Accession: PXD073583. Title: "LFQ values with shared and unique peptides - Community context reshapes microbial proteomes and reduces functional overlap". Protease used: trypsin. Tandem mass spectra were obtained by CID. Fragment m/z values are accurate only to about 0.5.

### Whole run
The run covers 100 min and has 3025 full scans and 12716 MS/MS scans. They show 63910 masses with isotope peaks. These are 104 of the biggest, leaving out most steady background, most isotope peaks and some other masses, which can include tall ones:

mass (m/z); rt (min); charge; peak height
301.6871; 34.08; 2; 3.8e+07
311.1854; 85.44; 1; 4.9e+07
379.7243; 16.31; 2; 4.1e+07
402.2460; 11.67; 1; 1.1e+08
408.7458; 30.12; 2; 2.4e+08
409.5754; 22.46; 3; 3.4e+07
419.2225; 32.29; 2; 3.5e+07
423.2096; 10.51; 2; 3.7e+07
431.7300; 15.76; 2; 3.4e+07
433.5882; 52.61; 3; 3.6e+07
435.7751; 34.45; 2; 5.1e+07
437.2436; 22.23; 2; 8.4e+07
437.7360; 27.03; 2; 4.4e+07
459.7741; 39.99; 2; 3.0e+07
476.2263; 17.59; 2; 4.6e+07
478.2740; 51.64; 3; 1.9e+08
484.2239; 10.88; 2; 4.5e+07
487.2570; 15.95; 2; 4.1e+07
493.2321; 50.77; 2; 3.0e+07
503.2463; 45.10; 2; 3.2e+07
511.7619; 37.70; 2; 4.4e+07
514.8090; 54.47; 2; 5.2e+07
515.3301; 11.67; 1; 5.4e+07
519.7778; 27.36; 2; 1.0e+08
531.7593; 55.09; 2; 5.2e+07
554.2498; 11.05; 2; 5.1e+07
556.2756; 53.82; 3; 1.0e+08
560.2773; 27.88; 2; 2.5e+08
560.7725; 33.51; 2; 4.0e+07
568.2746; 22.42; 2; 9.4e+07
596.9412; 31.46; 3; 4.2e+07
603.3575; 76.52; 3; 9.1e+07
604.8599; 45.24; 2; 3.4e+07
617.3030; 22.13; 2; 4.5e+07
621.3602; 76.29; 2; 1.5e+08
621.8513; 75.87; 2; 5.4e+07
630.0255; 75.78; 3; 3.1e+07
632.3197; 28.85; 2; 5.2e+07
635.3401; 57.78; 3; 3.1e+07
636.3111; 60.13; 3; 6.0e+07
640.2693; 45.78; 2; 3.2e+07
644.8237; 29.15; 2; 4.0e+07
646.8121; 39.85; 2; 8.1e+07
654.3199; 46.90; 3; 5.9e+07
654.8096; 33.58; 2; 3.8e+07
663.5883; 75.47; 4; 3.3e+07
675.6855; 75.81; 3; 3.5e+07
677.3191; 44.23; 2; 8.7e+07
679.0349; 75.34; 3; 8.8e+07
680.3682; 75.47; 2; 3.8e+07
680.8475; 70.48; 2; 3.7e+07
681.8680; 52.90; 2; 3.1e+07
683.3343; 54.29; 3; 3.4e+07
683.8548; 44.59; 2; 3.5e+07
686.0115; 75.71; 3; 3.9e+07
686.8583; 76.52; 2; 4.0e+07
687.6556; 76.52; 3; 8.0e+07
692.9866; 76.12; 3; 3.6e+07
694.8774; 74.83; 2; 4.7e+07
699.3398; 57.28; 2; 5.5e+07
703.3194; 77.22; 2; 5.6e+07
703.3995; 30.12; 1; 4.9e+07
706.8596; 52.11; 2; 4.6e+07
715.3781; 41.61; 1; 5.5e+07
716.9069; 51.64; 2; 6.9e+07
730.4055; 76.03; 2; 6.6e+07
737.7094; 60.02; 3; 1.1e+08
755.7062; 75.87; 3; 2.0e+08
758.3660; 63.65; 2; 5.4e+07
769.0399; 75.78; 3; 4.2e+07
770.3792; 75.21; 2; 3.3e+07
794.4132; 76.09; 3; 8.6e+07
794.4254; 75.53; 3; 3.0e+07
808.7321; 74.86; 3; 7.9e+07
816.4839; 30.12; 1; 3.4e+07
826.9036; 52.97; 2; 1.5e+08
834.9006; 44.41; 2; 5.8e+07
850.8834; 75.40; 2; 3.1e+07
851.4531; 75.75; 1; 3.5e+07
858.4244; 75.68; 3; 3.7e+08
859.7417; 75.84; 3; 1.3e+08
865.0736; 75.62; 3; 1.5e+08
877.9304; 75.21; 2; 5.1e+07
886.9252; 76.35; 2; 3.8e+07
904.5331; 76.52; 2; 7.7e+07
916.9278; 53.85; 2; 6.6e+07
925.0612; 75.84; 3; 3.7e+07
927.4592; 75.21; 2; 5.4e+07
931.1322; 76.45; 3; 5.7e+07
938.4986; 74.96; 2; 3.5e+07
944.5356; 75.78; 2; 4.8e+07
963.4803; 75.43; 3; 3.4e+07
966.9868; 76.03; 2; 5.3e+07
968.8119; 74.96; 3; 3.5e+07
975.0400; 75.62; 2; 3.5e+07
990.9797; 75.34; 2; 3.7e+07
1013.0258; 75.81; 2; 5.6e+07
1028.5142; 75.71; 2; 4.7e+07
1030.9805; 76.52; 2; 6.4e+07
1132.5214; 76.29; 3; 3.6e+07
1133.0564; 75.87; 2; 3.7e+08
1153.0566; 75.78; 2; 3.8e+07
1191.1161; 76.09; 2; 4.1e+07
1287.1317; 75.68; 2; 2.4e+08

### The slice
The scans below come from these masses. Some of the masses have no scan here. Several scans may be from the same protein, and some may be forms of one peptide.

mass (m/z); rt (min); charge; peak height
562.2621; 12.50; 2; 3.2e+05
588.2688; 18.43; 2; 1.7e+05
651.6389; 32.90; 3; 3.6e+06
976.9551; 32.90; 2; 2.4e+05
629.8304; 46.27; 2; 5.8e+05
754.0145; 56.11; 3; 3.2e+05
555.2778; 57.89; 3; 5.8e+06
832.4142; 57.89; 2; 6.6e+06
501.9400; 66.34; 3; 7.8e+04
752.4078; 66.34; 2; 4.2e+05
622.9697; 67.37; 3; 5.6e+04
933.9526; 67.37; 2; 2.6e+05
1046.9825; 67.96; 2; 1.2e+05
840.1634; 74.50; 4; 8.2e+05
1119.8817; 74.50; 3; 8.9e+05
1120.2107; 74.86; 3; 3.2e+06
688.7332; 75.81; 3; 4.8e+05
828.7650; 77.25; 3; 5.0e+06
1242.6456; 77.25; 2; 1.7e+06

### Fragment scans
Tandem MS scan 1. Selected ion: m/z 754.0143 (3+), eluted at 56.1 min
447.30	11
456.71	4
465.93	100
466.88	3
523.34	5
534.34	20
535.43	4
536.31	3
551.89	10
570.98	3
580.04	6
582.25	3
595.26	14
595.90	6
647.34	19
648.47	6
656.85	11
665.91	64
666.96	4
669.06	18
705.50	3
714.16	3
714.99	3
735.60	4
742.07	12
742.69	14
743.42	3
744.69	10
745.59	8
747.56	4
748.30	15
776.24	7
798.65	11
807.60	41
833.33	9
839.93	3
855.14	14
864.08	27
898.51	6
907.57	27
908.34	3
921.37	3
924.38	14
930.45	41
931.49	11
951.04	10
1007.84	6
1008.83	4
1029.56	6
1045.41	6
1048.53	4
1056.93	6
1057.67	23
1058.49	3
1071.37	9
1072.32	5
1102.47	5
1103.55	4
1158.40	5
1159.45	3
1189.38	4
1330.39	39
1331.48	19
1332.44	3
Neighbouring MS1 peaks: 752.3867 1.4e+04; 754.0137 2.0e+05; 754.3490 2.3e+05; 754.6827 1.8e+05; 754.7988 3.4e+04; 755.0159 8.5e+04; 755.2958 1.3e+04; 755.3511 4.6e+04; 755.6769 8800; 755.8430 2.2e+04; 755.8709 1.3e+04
Rank 1: SDESYKDVFSGDPGELSSNVK
Match confidence: very high, 99%
From: Uncharacterized protein (SAMN02745229_03262, A0A1M6C331, Butyrivibrio fibrisolvens)
Peak identities:
447.30 → y4
465.93 → y9++
523.34 → y10++
534.34 → y5
535.43 → y5 iso1
551.89 → y11++
582.25 → b5
595.26 → y12++
647.34 → y6
648.47 → y6 iso1
656.85 → b12-H2O++
665.91 → b12++
669.06 → y13++
742.69 → b14++
748.30 → precursor-H2O+++
807.60 → b15++
833.33 → y8
839.93 → y16++
864.08 → b16++
907.57 → b17++
921.37 → y17++
924.38 → b8
930.45 → y9
931.49 → y9 iso1
951.04 → b18++
1007.84 → b19++
1029.56 → y19++
1045.41 → y10
1057.67 → b20++
1071.37 → b9
1072.32 → b9 iso1
1102.47 → y11
1103.55 → y11 iso1
1158.40 → b10
1159.45 → b10 iso1
1330.39 → b12
1331.48 → b12 iso1

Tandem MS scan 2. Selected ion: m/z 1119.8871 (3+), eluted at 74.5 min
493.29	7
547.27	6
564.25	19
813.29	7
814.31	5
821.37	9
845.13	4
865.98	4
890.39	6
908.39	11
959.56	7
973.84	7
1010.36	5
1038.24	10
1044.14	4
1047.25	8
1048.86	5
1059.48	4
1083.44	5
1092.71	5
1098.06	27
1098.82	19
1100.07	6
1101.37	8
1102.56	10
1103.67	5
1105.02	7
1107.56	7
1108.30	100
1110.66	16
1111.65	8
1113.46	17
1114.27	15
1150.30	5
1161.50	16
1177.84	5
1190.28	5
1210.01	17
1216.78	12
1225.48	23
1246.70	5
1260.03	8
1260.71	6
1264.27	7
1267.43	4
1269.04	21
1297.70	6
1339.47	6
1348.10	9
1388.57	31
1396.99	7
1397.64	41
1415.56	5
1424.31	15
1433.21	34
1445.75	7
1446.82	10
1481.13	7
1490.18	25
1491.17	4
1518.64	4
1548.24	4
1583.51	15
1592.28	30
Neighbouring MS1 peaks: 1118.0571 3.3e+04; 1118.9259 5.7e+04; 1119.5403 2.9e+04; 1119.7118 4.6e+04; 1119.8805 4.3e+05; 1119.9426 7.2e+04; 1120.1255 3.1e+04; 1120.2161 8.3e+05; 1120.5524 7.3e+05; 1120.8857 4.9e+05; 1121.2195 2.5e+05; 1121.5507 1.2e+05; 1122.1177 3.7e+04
Rank 1: AVTLELGEPSDKVDLYDTFNNGASGTVANGFR
Match confidence: high, 90%
From: Putative aldouronate transport system substrate-binding protein (SAMN02745229_03502, A0A1M6DBY3, Butyrivibrio fibrisolvens)
Peak identities:
493.29 → y4
547.27 → y5-NH3
564.25 → y5
813.29 → b8
821.37 → y8
865.98 → b16++
890.39 → y9-H2O
908.39 → y9
1059.48 → y20++
1161.50 → b21++
1190.28 → b22++
1216.78 → b23-H2O++
1225.48 → b23++
1260.03 → b24-H2O++
1269.04 → b24++
1297.70 → b25++
1348.10 → b26++
1388.57 → b27-H2O++
1397.64 → b27++
1424.31 → b28-H2O++
1433.21 → b28++
1490.18 → b29++
1518.64 → b30++
1583.51 → b31-H2O++
1592.28 → b31++

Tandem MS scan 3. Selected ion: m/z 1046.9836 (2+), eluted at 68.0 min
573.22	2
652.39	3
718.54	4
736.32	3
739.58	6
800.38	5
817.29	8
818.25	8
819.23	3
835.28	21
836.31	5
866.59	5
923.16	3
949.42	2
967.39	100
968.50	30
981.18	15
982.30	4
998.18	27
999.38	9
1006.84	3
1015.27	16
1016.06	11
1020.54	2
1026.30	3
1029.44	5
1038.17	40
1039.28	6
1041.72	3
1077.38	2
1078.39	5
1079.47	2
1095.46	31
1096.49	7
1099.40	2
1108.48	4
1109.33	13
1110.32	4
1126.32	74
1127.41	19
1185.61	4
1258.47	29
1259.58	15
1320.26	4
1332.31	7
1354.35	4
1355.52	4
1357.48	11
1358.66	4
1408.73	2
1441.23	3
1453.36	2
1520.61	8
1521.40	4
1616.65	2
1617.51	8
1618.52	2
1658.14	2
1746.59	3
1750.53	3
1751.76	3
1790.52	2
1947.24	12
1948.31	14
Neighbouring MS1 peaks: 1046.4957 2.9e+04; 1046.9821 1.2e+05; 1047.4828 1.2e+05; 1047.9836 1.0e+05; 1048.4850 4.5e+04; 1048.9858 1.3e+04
Rank 1: NEVTEYVYQPMSSFDGVK
Match confidence: very high, 99%
From: Aryl-phospho-beta-D-glucosidase BglC, GH1 family (SAMN02745229_01598, A0A1M5YMP4, Butyrivibrio fibrisolvens)
Peak identities:
573.22 → b5
652.39 → y6
736.32 → b6
817.29 → b7-H2O
835.28 → b7
836.31 → b7 iso1
949.42 → y9-H2O
967.39 → y9
968.50 → y9 iso1
981.18 → b8-NH3
982.30 → b8-NH3 iso1
998.18 → b8
1038.17 → precursor-H2O++
1077.38 → y10-H2O
1078.39 → y10-NH3
1079.47 → y10-NH3 iso1
1095.46 → y10
1096.49 → y10 iso1
1108.48 → b9-H2O
1109.33 → b9-NH3
1110.32 → b9-NH3 iso1
1126.32 → b9
1127.41 → b9 iso1
1258.47 → y11
1259.58 → y11 iso1
1354.35 → b11
1355.52 → b11 iso1
1357.48 → y12
1358.66 → y12 iso1
1520.61 → y13
1790.52 → b15

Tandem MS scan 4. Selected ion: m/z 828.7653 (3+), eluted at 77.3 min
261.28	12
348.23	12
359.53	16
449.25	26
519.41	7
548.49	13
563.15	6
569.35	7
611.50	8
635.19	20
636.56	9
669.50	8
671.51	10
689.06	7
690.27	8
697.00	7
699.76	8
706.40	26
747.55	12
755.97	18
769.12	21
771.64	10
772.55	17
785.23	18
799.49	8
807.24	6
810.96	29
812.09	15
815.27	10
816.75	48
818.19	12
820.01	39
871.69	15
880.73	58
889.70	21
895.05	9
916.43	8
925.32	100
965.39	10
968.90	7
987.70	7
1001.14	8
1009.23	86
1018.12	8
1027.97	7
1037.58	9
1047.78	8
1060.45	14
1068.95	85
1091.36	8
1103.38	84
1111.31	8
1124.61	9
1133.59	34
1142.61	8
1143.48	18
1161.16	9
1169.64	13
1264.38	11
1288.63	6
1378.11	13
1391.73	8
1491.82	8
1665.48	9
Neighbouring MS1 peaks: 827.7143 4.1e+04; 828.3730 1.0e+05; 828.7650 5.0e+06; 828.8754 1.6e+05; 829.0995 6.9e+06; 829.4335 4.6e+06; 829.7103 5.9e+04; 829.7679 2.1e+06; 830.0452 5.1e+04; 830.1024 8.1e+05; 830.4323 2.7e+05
Rank 1: TVELDQDSITYLLSSLASVTSNK
Match confidence: high, 90%
From: DUF4340 domain-containing protein (SAMN02745229_01065, A0A1M5WLP4, Butyrivibrio fibrisolvens)
Peak identities:
261.28 → y2
348.23 → y3
449.25 → y4
548.49 → y5
635.19 → y6
690.27 → b12++
706.40 → y7
916.43 → b17-H2O++
925.32 → b17++
968.90 → b18++
1068.95 → b20++
1103.38 → b21-H2O++
1133.59 → y21-H2O++
1142.61 → y21++
1169.64 → b22++
1491.82 → b13

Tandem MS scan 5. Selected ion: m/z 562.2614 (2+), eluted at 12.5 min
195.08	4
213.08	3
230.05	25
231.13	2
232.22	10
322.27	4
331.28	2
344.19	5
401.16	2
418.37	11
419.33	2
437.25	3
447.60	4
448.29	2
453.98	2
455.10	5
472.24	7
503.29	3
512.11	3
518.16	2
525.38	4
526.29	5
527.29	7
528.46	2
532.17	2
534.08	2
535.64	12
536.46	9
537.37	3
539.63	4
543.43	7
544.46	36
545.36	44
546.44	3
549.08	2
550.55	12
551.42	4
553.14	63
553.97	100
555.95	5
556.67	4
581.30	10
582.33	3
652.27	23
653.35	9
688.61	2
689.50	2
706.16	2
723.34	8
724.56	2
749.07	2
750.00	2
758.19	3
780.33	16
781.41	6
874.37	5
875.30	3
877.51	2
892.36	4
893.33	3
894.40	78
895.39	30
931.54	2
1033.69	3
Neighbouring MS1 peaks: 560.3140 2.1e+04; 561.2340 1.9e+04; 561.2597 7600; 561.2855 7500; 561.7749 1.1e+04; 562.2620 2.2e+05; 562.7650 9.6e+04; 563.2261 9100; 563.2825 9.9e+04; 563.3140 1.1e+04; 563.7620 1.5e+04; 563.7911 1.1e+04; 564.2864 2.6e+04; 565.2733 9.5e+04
Rank 1: no confident match

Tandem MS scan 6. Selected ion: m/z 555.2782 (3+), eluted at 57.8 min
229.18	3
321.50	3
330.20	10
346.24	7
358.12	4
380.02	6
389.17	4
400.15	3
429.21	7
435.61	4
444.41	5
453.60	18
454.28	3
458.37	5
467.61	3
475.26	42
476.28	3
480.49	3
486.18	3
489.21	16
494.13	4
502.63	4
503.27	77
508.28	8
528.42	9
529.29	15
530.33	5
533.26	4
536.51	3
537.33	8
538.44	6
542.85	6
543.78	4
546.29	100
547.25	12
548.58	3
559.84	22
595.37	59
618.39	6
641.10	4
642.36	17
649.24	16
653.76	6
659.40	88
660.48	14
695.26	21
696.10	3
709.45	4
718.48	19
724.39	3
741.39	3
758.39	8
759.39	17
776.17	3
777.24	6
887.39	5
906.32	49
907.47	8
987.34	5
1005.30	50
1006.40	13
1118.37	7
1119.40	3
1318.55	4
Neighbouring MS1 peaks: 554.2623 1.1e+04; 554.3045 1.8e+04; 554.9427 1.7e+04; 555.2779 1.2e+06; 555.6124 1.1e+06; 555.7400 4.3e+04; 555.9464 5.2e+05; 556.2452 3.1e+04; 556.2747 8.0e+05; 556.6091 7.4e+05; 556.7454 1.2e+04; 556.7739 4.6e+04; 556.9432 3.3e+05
Rank 1: LDEAGYQEVLAEAQK
Match confidence: very high, 99%
From: Putative aldouronate transport system substrate-binding protein (SAMN02745229_03502, A0A1M6DBY3, Butyrivibrio fibrisolvens)
Peak identities:
229.18 → b2
330.20 → y6++ or a3
346.24 → y3
358.12 → b3
389.17 → b7++
429.21 → b4
444.41 → y8++
453.60 → b8++
475.26 → y4
476.28 → y4 iso1
486.18 → b5
503.27 → b9++
508.28 → y9++
529.29 → y5-NH3
530.33 → y5-NH3 iso1
546.29 → y5
547.25 → y5 iso1
559.84 → b10++
595.37 → b11++
618.39 → y11++
642.36 → y6-NH3
649.24 → b6
653.76 → y12++
659.40 → y6
660.48 → y6 iso1
695.26 → b13++
718.48 → y13++
741.39 → y7-NH3
758.39 → y7
759.39 → b14++
777.24 → b7
887.39 → y8
906.32 → b8
907.47 → b8 iso1
1005.30 → b9
1006.40 → b9 iso1
1118.37 → b10
1119.40 → b10 iso1
1318.55 → b12

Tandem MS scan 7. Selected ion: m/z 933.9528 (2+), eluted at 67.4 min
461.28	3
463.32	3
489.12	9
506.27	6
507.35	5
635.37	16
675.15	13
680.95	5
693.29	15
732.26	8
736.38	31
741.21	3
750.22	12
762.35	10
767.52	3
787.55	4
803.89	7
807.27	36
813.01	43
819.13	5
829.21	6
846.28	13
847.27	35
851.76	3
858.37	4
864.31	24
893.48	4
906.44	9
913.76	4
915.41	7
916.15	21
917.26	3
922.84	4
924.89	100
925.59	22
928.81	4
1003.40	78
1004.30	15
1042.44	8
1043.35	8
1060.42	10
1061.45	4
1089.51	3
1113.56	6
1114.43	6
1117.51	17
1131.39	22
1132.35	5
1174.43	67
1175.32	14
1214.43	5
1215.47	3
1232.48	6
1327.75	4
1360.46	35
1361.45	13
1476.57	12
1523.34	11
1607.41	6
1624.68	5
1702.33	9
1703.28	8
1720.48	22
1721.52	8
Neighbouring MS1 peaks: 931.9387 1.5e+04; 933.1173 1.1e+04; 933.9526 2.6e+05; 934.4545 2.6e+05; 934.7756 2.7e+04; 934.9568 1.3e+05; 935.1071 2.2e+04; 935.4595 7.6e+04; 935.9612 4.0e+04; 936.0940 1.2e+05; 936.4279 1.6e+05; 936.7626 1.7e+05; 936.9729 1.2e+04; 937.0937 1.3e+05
Rank 1: LETYWGNPVATEDMIK
Match confidence: very high, 99%
From: Aryl-phospho-beta-D-glucosidase BglC, GH1 family (SAMN02745229_01598, A0A1M5YMP4, Butyrivibrio fibrisolvens)
Peak identities:
489.12 → b4-H2O or y4-NH3
506.27 → y4
635.37 → y5
675.15 → b5-H2O
680.95 → y12++
693.29 → b5
732.26 → b6-H2O
736.38 → y6
750.22 → b6
762.35 → y13++
803.89 → y14-H2O++
807.27 → y7
813.01 → y14++
846.28 → b7-H2O
847.27 → b7-NH3
864.31 → b7
906.44 → y8
924.89 → precursor-H2O++
1003.40 → y9
1004.30 → y9 iso1
1042.44 → b9-H2O
1043.35 → b9-NH3
1060.42 → b9
1061.45 → b9 iso1
1113.56 → b10-H2O
1117.51 → y10
1131.39 → b10
1132.35 → b10 iso1
1174.43 → y11
1175.32 → y11 iso1
1214.43 → b11-H2O
1232.48 → b11
1360.46 → y12
1476.57 → b13
1523.34 → y13
1624.68 → y14
1720.48 → b15
1721.52 → b15 iso1

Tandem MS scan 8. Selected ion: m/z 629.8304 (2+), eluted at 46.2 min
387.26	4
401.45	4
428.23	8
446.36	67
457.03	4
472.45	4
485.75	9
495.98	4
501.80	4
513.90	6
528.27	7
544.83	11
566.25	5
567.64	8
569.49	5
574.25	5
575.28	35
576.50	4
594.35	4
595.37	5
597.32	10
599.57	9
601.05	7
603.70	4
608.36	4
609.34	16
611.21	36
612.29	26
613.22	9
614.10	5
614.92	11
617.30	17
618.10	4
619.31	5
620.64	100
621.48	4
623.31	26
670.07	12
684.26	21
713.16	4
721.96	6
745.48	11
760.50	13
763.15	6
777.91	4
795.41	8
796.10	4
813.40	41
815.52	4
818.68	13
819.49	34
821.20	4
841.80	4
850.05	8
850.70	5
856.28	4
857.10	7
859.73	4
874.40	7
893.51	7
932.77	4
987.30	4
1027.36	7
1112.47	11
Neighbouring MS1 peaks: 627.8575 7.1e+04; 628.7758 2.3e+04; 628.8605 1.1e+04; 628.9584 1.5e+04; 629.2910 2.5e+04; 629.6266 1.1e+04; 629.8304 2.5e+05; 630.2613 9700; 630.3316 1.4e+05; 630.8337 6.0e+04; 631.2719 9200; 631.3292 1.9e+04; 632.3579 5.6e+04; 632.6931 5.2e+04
Rank 1: AVTLELGEPSDK
Match confidence: very high, 99%
From: Putative aldouronate transport system substrate-binding protein (SAMN02745229_03502, A0A1M6DBY3, Butyrivibrio fibrisolvens)
Peak identities:
428.23 → y4-H2O
446.36 → y4
544.83 → y10++
575.28 → y5
609.34 → b6-H2O
620.64 → precursor-H2O++
684.26 → b7
745.48 → y7
795.41 → b8-H2O
813.40 → b8
874.40 → y8
1112.47 → b11

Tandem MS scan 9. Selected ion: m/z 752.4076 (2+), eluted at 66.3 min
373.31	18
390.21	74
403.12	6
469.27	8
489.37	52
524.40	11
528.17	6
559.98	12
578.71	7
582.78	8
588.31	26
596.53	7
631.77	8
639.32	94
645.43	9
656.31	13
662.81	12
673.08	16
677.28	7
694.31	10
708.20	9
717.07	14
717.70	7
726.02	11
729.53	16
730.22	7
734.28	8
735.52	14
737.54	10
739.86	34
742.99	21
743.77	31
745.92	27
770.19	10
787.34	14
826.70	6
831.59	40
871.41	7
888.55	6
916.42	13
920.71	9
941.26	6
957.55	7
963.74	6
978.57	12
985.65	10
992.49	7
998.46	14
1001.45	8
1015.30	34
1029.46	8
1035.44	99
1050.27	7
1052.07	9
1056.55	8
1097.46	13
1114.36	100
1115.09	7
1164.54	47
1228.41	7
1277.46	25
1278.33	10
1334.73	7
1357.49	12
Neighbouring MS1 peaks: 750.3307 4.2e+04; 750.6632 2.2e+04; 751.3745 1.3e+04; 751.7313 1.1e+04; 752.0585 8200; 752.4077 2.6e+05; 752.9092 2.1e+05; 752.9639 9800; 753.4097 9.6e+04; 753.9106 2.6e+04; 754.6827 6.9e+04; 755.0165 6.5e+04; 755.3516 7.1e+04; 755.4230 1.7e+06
Rank 1: LILEGFNEVVNEK
Match confidence: very high, 99%
From: Aryl-phospho-beta-D-glucosidase BglC, GH1 family (SAMN02745229_01598, A0A1M5YMP4, Butyrivibrio fibrisolvens)
Peak identities:
390.21 → y3
469.27 → b4
489.37 → y4
582.78 → y10++
588.31 → y5
639.32 → y11++
717.07 → y6
743.77 → precursor-H2O++
770.19 → b7-NH3
787.34 → b7
831.59 → y7
888.55 → a8
916.42 → b8
978.57 → y8
998.46 → b9-NH3
1015.30 → b9
1035.44 → y9
1097.46 → b10-NH3
1114.36 → b10
1164.54 → y10
1228.41 → b11
1277.46 → y11
1278.33 → y11 iso1
1357.49 → b12

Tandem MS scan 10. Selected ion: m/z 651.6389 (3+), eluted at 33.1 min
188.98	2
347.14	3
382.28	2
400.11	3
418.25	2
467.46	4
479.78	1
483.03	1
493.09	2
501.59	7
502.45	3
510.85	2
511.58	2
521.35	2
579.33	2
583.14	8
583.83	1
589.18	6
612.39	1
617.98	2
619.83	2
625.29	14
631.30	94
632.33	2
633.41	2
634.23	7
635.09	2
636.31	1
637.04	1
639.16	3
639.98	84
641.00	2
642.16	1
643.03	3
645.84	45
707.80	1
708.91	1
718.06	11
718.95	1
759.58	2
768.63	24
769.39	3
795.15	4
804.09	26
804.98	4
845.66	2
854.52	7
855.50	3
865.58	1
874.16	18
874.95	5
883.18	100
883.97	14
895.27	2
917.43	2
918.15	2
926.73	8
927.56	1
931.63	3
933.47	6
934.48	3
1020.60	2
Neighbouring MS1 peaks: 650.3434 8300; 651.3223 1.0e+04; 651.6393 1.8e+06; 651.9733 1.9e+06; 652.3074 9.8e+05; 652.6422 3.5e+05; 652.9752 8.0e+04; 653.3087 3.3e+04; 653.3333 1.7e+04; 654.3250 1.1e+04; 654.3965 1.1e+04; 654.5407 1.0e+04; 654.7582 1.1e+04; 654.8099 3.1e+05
Rank 1: TSGTATYNHSPWESTSVK
Match confidence: very high, 99%
From: Putative aldouronate transport system substrate-binding protein (SAMN02745229_03502, A0A1M6DBY3, Butyrivibrio fibrisolvens)
Peak identities:
347.14 → b4
400.11 → b5-H2O
418.25 → b5
521.35 → y5
589.18 → y16+++
633.41 → y6-NH3
645.84 → precursor-H2O+++
718.06 → y12++
768.63 → y13++
804.09 → y14++
874.16 → y16-H2O++
883.18 → y16++
926.73 → y17++

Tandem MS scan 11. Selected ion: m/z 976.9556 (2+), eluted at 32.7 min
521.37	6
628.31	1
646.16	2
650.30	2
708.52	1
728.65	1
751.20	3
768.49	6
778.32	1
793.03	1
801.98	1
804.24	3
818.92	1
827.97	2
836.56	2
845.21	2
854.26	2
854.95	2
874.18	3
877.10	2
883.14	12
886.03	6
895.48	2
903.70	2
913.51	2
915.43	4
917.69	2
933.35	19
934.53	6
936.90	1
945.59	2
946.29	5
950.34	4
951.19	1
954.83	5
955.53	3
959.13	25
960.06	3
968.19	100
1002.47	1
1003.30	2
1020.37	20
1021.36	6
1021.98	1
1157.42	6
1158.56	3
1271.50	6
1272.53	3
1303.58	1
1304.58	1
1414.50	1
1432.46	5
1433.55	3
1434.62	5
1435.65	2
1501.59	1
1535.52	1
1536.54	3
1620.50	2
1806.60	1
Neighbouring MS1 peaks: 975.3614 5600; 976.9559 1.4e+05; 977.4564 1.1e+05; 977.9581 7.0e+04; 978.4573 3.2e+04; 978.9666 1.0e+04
The same neutral mass as scan 10, at another charge and at about the same time. The peaks in common include that scan's y5, y13++, y14++ and y16++.
Rank 1: TSGTATYNHSPWESTSVK
Match confidence: very high, 99%
From: Putative aldouronate transport system substrate-binding protein (SAMN02745229_03502, A0A1M6DBY3, Butyrivibrio fibrisolvens)
Peak identities:
521.37 → y5
768.49 → y13++
804.24 → y14++
883.14 → y16++
933.35 → y8 or b9
968.19 → precursor-H2O++
1020.37 → y9 or b10
1157.42 → y10
1158.56 → y10 iso1
1271.50 → y11
1272.53 → y11 iso1
1414.50 → b13-H2O
1432.46 → b13
1433.55 → b13 iso1
1434.62 → y12
1435.65 → y12 iso1
1501.59 → b14-H2O
1620.50 → b15

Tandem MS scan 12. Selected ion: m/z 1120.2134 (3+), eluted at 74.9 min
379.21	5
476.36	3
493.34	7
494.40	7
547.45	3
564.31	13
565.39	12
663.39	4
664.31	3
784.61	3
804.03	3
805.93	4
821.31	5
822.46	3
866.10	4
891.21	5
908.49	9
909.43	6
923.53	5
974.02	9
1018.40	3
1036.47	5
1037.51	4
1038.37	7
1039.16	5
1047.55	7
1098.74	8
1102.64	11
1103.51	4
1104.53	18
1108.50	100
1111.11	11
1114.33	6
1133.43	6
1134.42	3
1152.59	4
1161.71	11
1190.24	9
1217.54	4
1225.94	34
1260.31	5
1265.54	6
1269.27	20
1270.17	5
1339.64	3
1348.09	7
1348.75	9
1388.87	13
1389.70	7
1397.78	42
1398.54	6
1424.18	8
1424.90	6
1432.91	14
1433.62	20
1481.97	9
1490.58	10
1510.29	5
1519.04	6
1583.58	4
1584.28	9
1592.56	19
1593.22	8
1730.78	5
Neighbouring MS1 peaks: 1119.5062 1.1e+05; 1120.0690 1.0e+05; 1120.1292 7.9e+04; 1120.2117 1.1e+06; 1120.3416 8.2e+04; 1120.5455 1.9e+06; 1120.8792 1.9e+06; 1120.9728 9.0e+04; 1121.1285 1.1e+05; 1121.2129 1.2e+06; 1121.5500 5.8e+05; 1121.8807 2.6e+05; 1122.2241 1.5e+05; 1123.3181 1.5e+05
Rank 1: AVTLELGEPSDKVDLYDTFNN(+0.98)GASGTVANGFR
Match confidence: low, 45%
Alternative assignments: AVTLELGEPSDKVDLYDTFNNGASGTVAN(+0.98)GFR [very low, 25%]; AVTLELGEPSDKVDLYDTFNNGASGTVANGFR picked at isotope +1 [very low, 20%]
A deamidated peptide is hard to tell from a heavier isotope of the unmodified one.
From: Putative aldouronate transport system substrate-binding protein (SAMN02745229_03502, A0A1M6DBY3, Butyrivibrio fibrisolvens)
Peak identities, taking the likeliest candidate:
379.21 → y3
493.34 → y4
564.31 → y5
663.39 → y6
784.61 → b15++
805.93 → y16-H2O++
821.31 → y8
822.46 → y8 iso1
866.10 → b16++
908.49 → y9
909.43 → y9 iso1
923.53 → b17++
974.02 → b18++
1036.47 → y11
1037.51 → y11 iso1
1047.55 → b19++
1104.53 → b20++
1114.33 → precursor-H2O+++
1225.94 → b23++
1265.54 → y13
1348.75 → b26++
1397.78 → b27++
1433.62 → b28++
1481.97 → b29-H2O++
1490.58 → b29++
1510.29 → b30-H2O++
1592.56 → b31++
1730.78 → b16

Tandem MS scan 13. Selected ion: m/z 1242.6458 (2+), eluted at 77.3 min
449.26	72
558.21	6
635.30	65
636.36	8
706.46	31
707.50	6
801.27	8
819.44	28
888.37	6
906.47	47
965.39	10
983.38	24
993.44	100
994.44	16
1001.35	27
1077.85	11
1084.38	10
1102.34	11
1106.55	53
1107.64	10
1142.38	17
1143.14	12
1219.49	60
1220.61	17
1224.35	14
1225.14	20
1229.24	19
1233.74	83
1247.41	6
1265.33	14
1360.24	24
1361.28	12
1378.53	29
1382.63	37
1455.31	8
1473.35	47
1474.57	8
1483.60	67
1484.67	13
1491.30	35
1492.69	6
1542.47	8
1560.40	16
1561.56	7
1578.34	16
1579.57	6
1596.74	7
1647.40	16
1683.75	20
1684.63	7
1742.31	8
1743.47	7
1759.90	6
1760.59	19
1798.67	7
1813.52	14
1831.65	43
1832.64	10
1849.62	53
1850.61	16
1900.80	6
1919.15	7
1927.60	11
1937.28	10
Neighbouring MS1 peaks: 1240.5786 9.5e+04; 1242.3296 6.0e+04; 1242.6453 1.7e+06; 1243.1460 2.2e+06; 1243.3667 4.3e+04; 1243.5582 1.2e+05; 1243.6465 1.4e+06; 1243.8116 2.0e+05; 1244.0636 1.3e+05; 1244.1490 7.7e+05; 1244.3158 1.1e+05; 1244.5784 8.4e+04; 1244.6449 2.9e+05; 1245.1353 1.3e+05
The same neutral mass as scan 4, in a different charge state and at about the same time. Shared peaks include that scan's y4, y6, y7 and y21++.
Rank 1: TVELDQDSITYLLSSLASVTSNK
Match confidence: very high, 99%
From: DUF4340 domain-containing protein (SAMN02745229_01065, A0A1M5WLP4, Butyrivibrio fibrisolvens)
Peak identities:
449.26 → y4
558.21 → b5
635.30 → y6
636.36 → y6 iso1
706.46 → y7
707.50 → y7 iso1
801.27 → b7
819.44 → y8
906.47 → y9
983.38 → b9-H2O
993.44 → y10
994.44 → y10 iso1
1001.35 → b9
1077.85 → y20++
1084.38 → b10-H2O
1102.34 → b10
1106.55 → y11
1107.64 → y11 iso1
1142.38 → y21++
1219.49 → y12
1220.61 → y12 iso1
1233.74 → precursor-H2O++
1247.41 → b11-H2O
1265.33 → b11
1378.53 → b12
1382.63 → y13
1483.60 → y14
1484.67 → y14 iso1
1596.74 → y15
1683.75 → y16
1684.63 → y16 iso1
1760.59 → b16-H2O
1798.67 → y17
1849.62 → b17
1850.61 → b17 iso1

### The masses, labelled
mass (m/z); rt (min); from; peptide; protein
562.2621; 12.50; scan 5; unassigned; -
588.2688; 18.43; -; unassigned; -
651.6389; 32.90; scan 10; TSGTATYNHSPWESTSVK; Putative aldouronate transport system substrate-binding protein (A0A1M6DBY3)
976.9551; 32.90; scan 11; TSGTATYNHSPWESTSVK; Putative aldouronate transport system substrate-binding protein (A0A1M6DBY3)
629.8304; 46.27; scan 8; AVTLELGEPSDK; Putative aldouronate transport system substrate-binding protein (A0A1M6DBY3)
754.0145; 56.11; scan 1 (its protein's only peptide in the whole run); SDESYKDVFSGDPGELSSNVK; Uncharacterized protein (A0A1M6C331) (rests on one peptide)
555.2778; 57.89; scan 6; LDEAGYQEVLAEAQK; Putative aldouronate transport system substrate-binding protein (A0A1M6DBY3)
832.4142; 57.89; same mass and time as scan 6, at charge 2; LDEAGYQEVLAEAQK; Putative aldouronate transport system substrate-binding protein (A0A1M6DBY3)
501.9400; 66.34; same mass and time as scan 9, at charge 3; LILEGFNEVVNEK; Aryl-phospho-beta-D-glucosidase BglC, GH1 family (A0A1M5YMP4)
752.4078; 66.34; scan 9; LILEGFNEVVNEK; Aryl-phospho-beta-D-glucosidase BglC, GH1 family (A0A1M5YMP4)
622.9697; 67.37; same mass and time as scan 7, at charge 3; LETYWGNPVATEDMIK; Aryl-phospho-beta-D-glucosidase BglC, GH1 family (A0A1M5YMP4)
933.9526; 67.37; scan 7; LETYWGNPVATEDMIK; Aryl-phospho-beta-D-glucosidase BglC, GH1 family (A0A1M5YMP4)
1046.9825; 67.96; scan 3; NEVTEYVYQPMSSFDGVK; Aryl-phospho-beta-D-glucosidase BglC, GH1 family (A0A1M5YMP4)
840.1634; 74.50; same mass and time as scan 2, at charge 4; AVTLELGEPSDKVDLYDTFNNGASGTVANGFR; Putative aldouronate transport system substrate-binding protein (A0A1M6DBY3)
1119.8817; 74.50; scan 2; AVTLELGEPSDKVDLYDTFNNGASGTVANGFR; Putative aldouronate transport system substrate-binding protein (A0A1M6DBY3)
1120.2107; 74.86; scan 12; AVTLELGEPSDKVDLYDTFNN(+0.98)GASGTVANGFR (uncertain); Putative aldouronate transport system substrate-binding protein (A0A1M6DBY3)
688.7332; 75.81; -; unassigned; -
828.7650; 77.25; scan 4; TVELDQDSITYLLSSLASVTSNK; DUF4340 domain-containing protein (A0A1M5WLP4)
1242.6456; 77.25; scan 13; TVELDQDSITYLLSSLASVTSNK; DUF4340 domain-containing protein (A0A1M5WLP4)

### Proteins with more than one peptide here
- Scans 2, 6, 8, 10, 11 and 12: 4 peptides of Putative aldouronate transport system substrate-binding protein (SAMN02745229_03502, A0A1M6DBY3, Butyrivibrio fibrisolvens). These scans cover residues 411-460 and 505-519 of its 528 residues.
- Scans 3, 7 and 9: 3 peptides of Aryl-phospho-beta-D-glucosidase BglC, GH1 family (SAMN02745229_01598, A0A1M5YMP4, Butyrivibrio fibrisolvens). These scans cover residues 186-203, 233-248 and 342-354 of its 518 residues.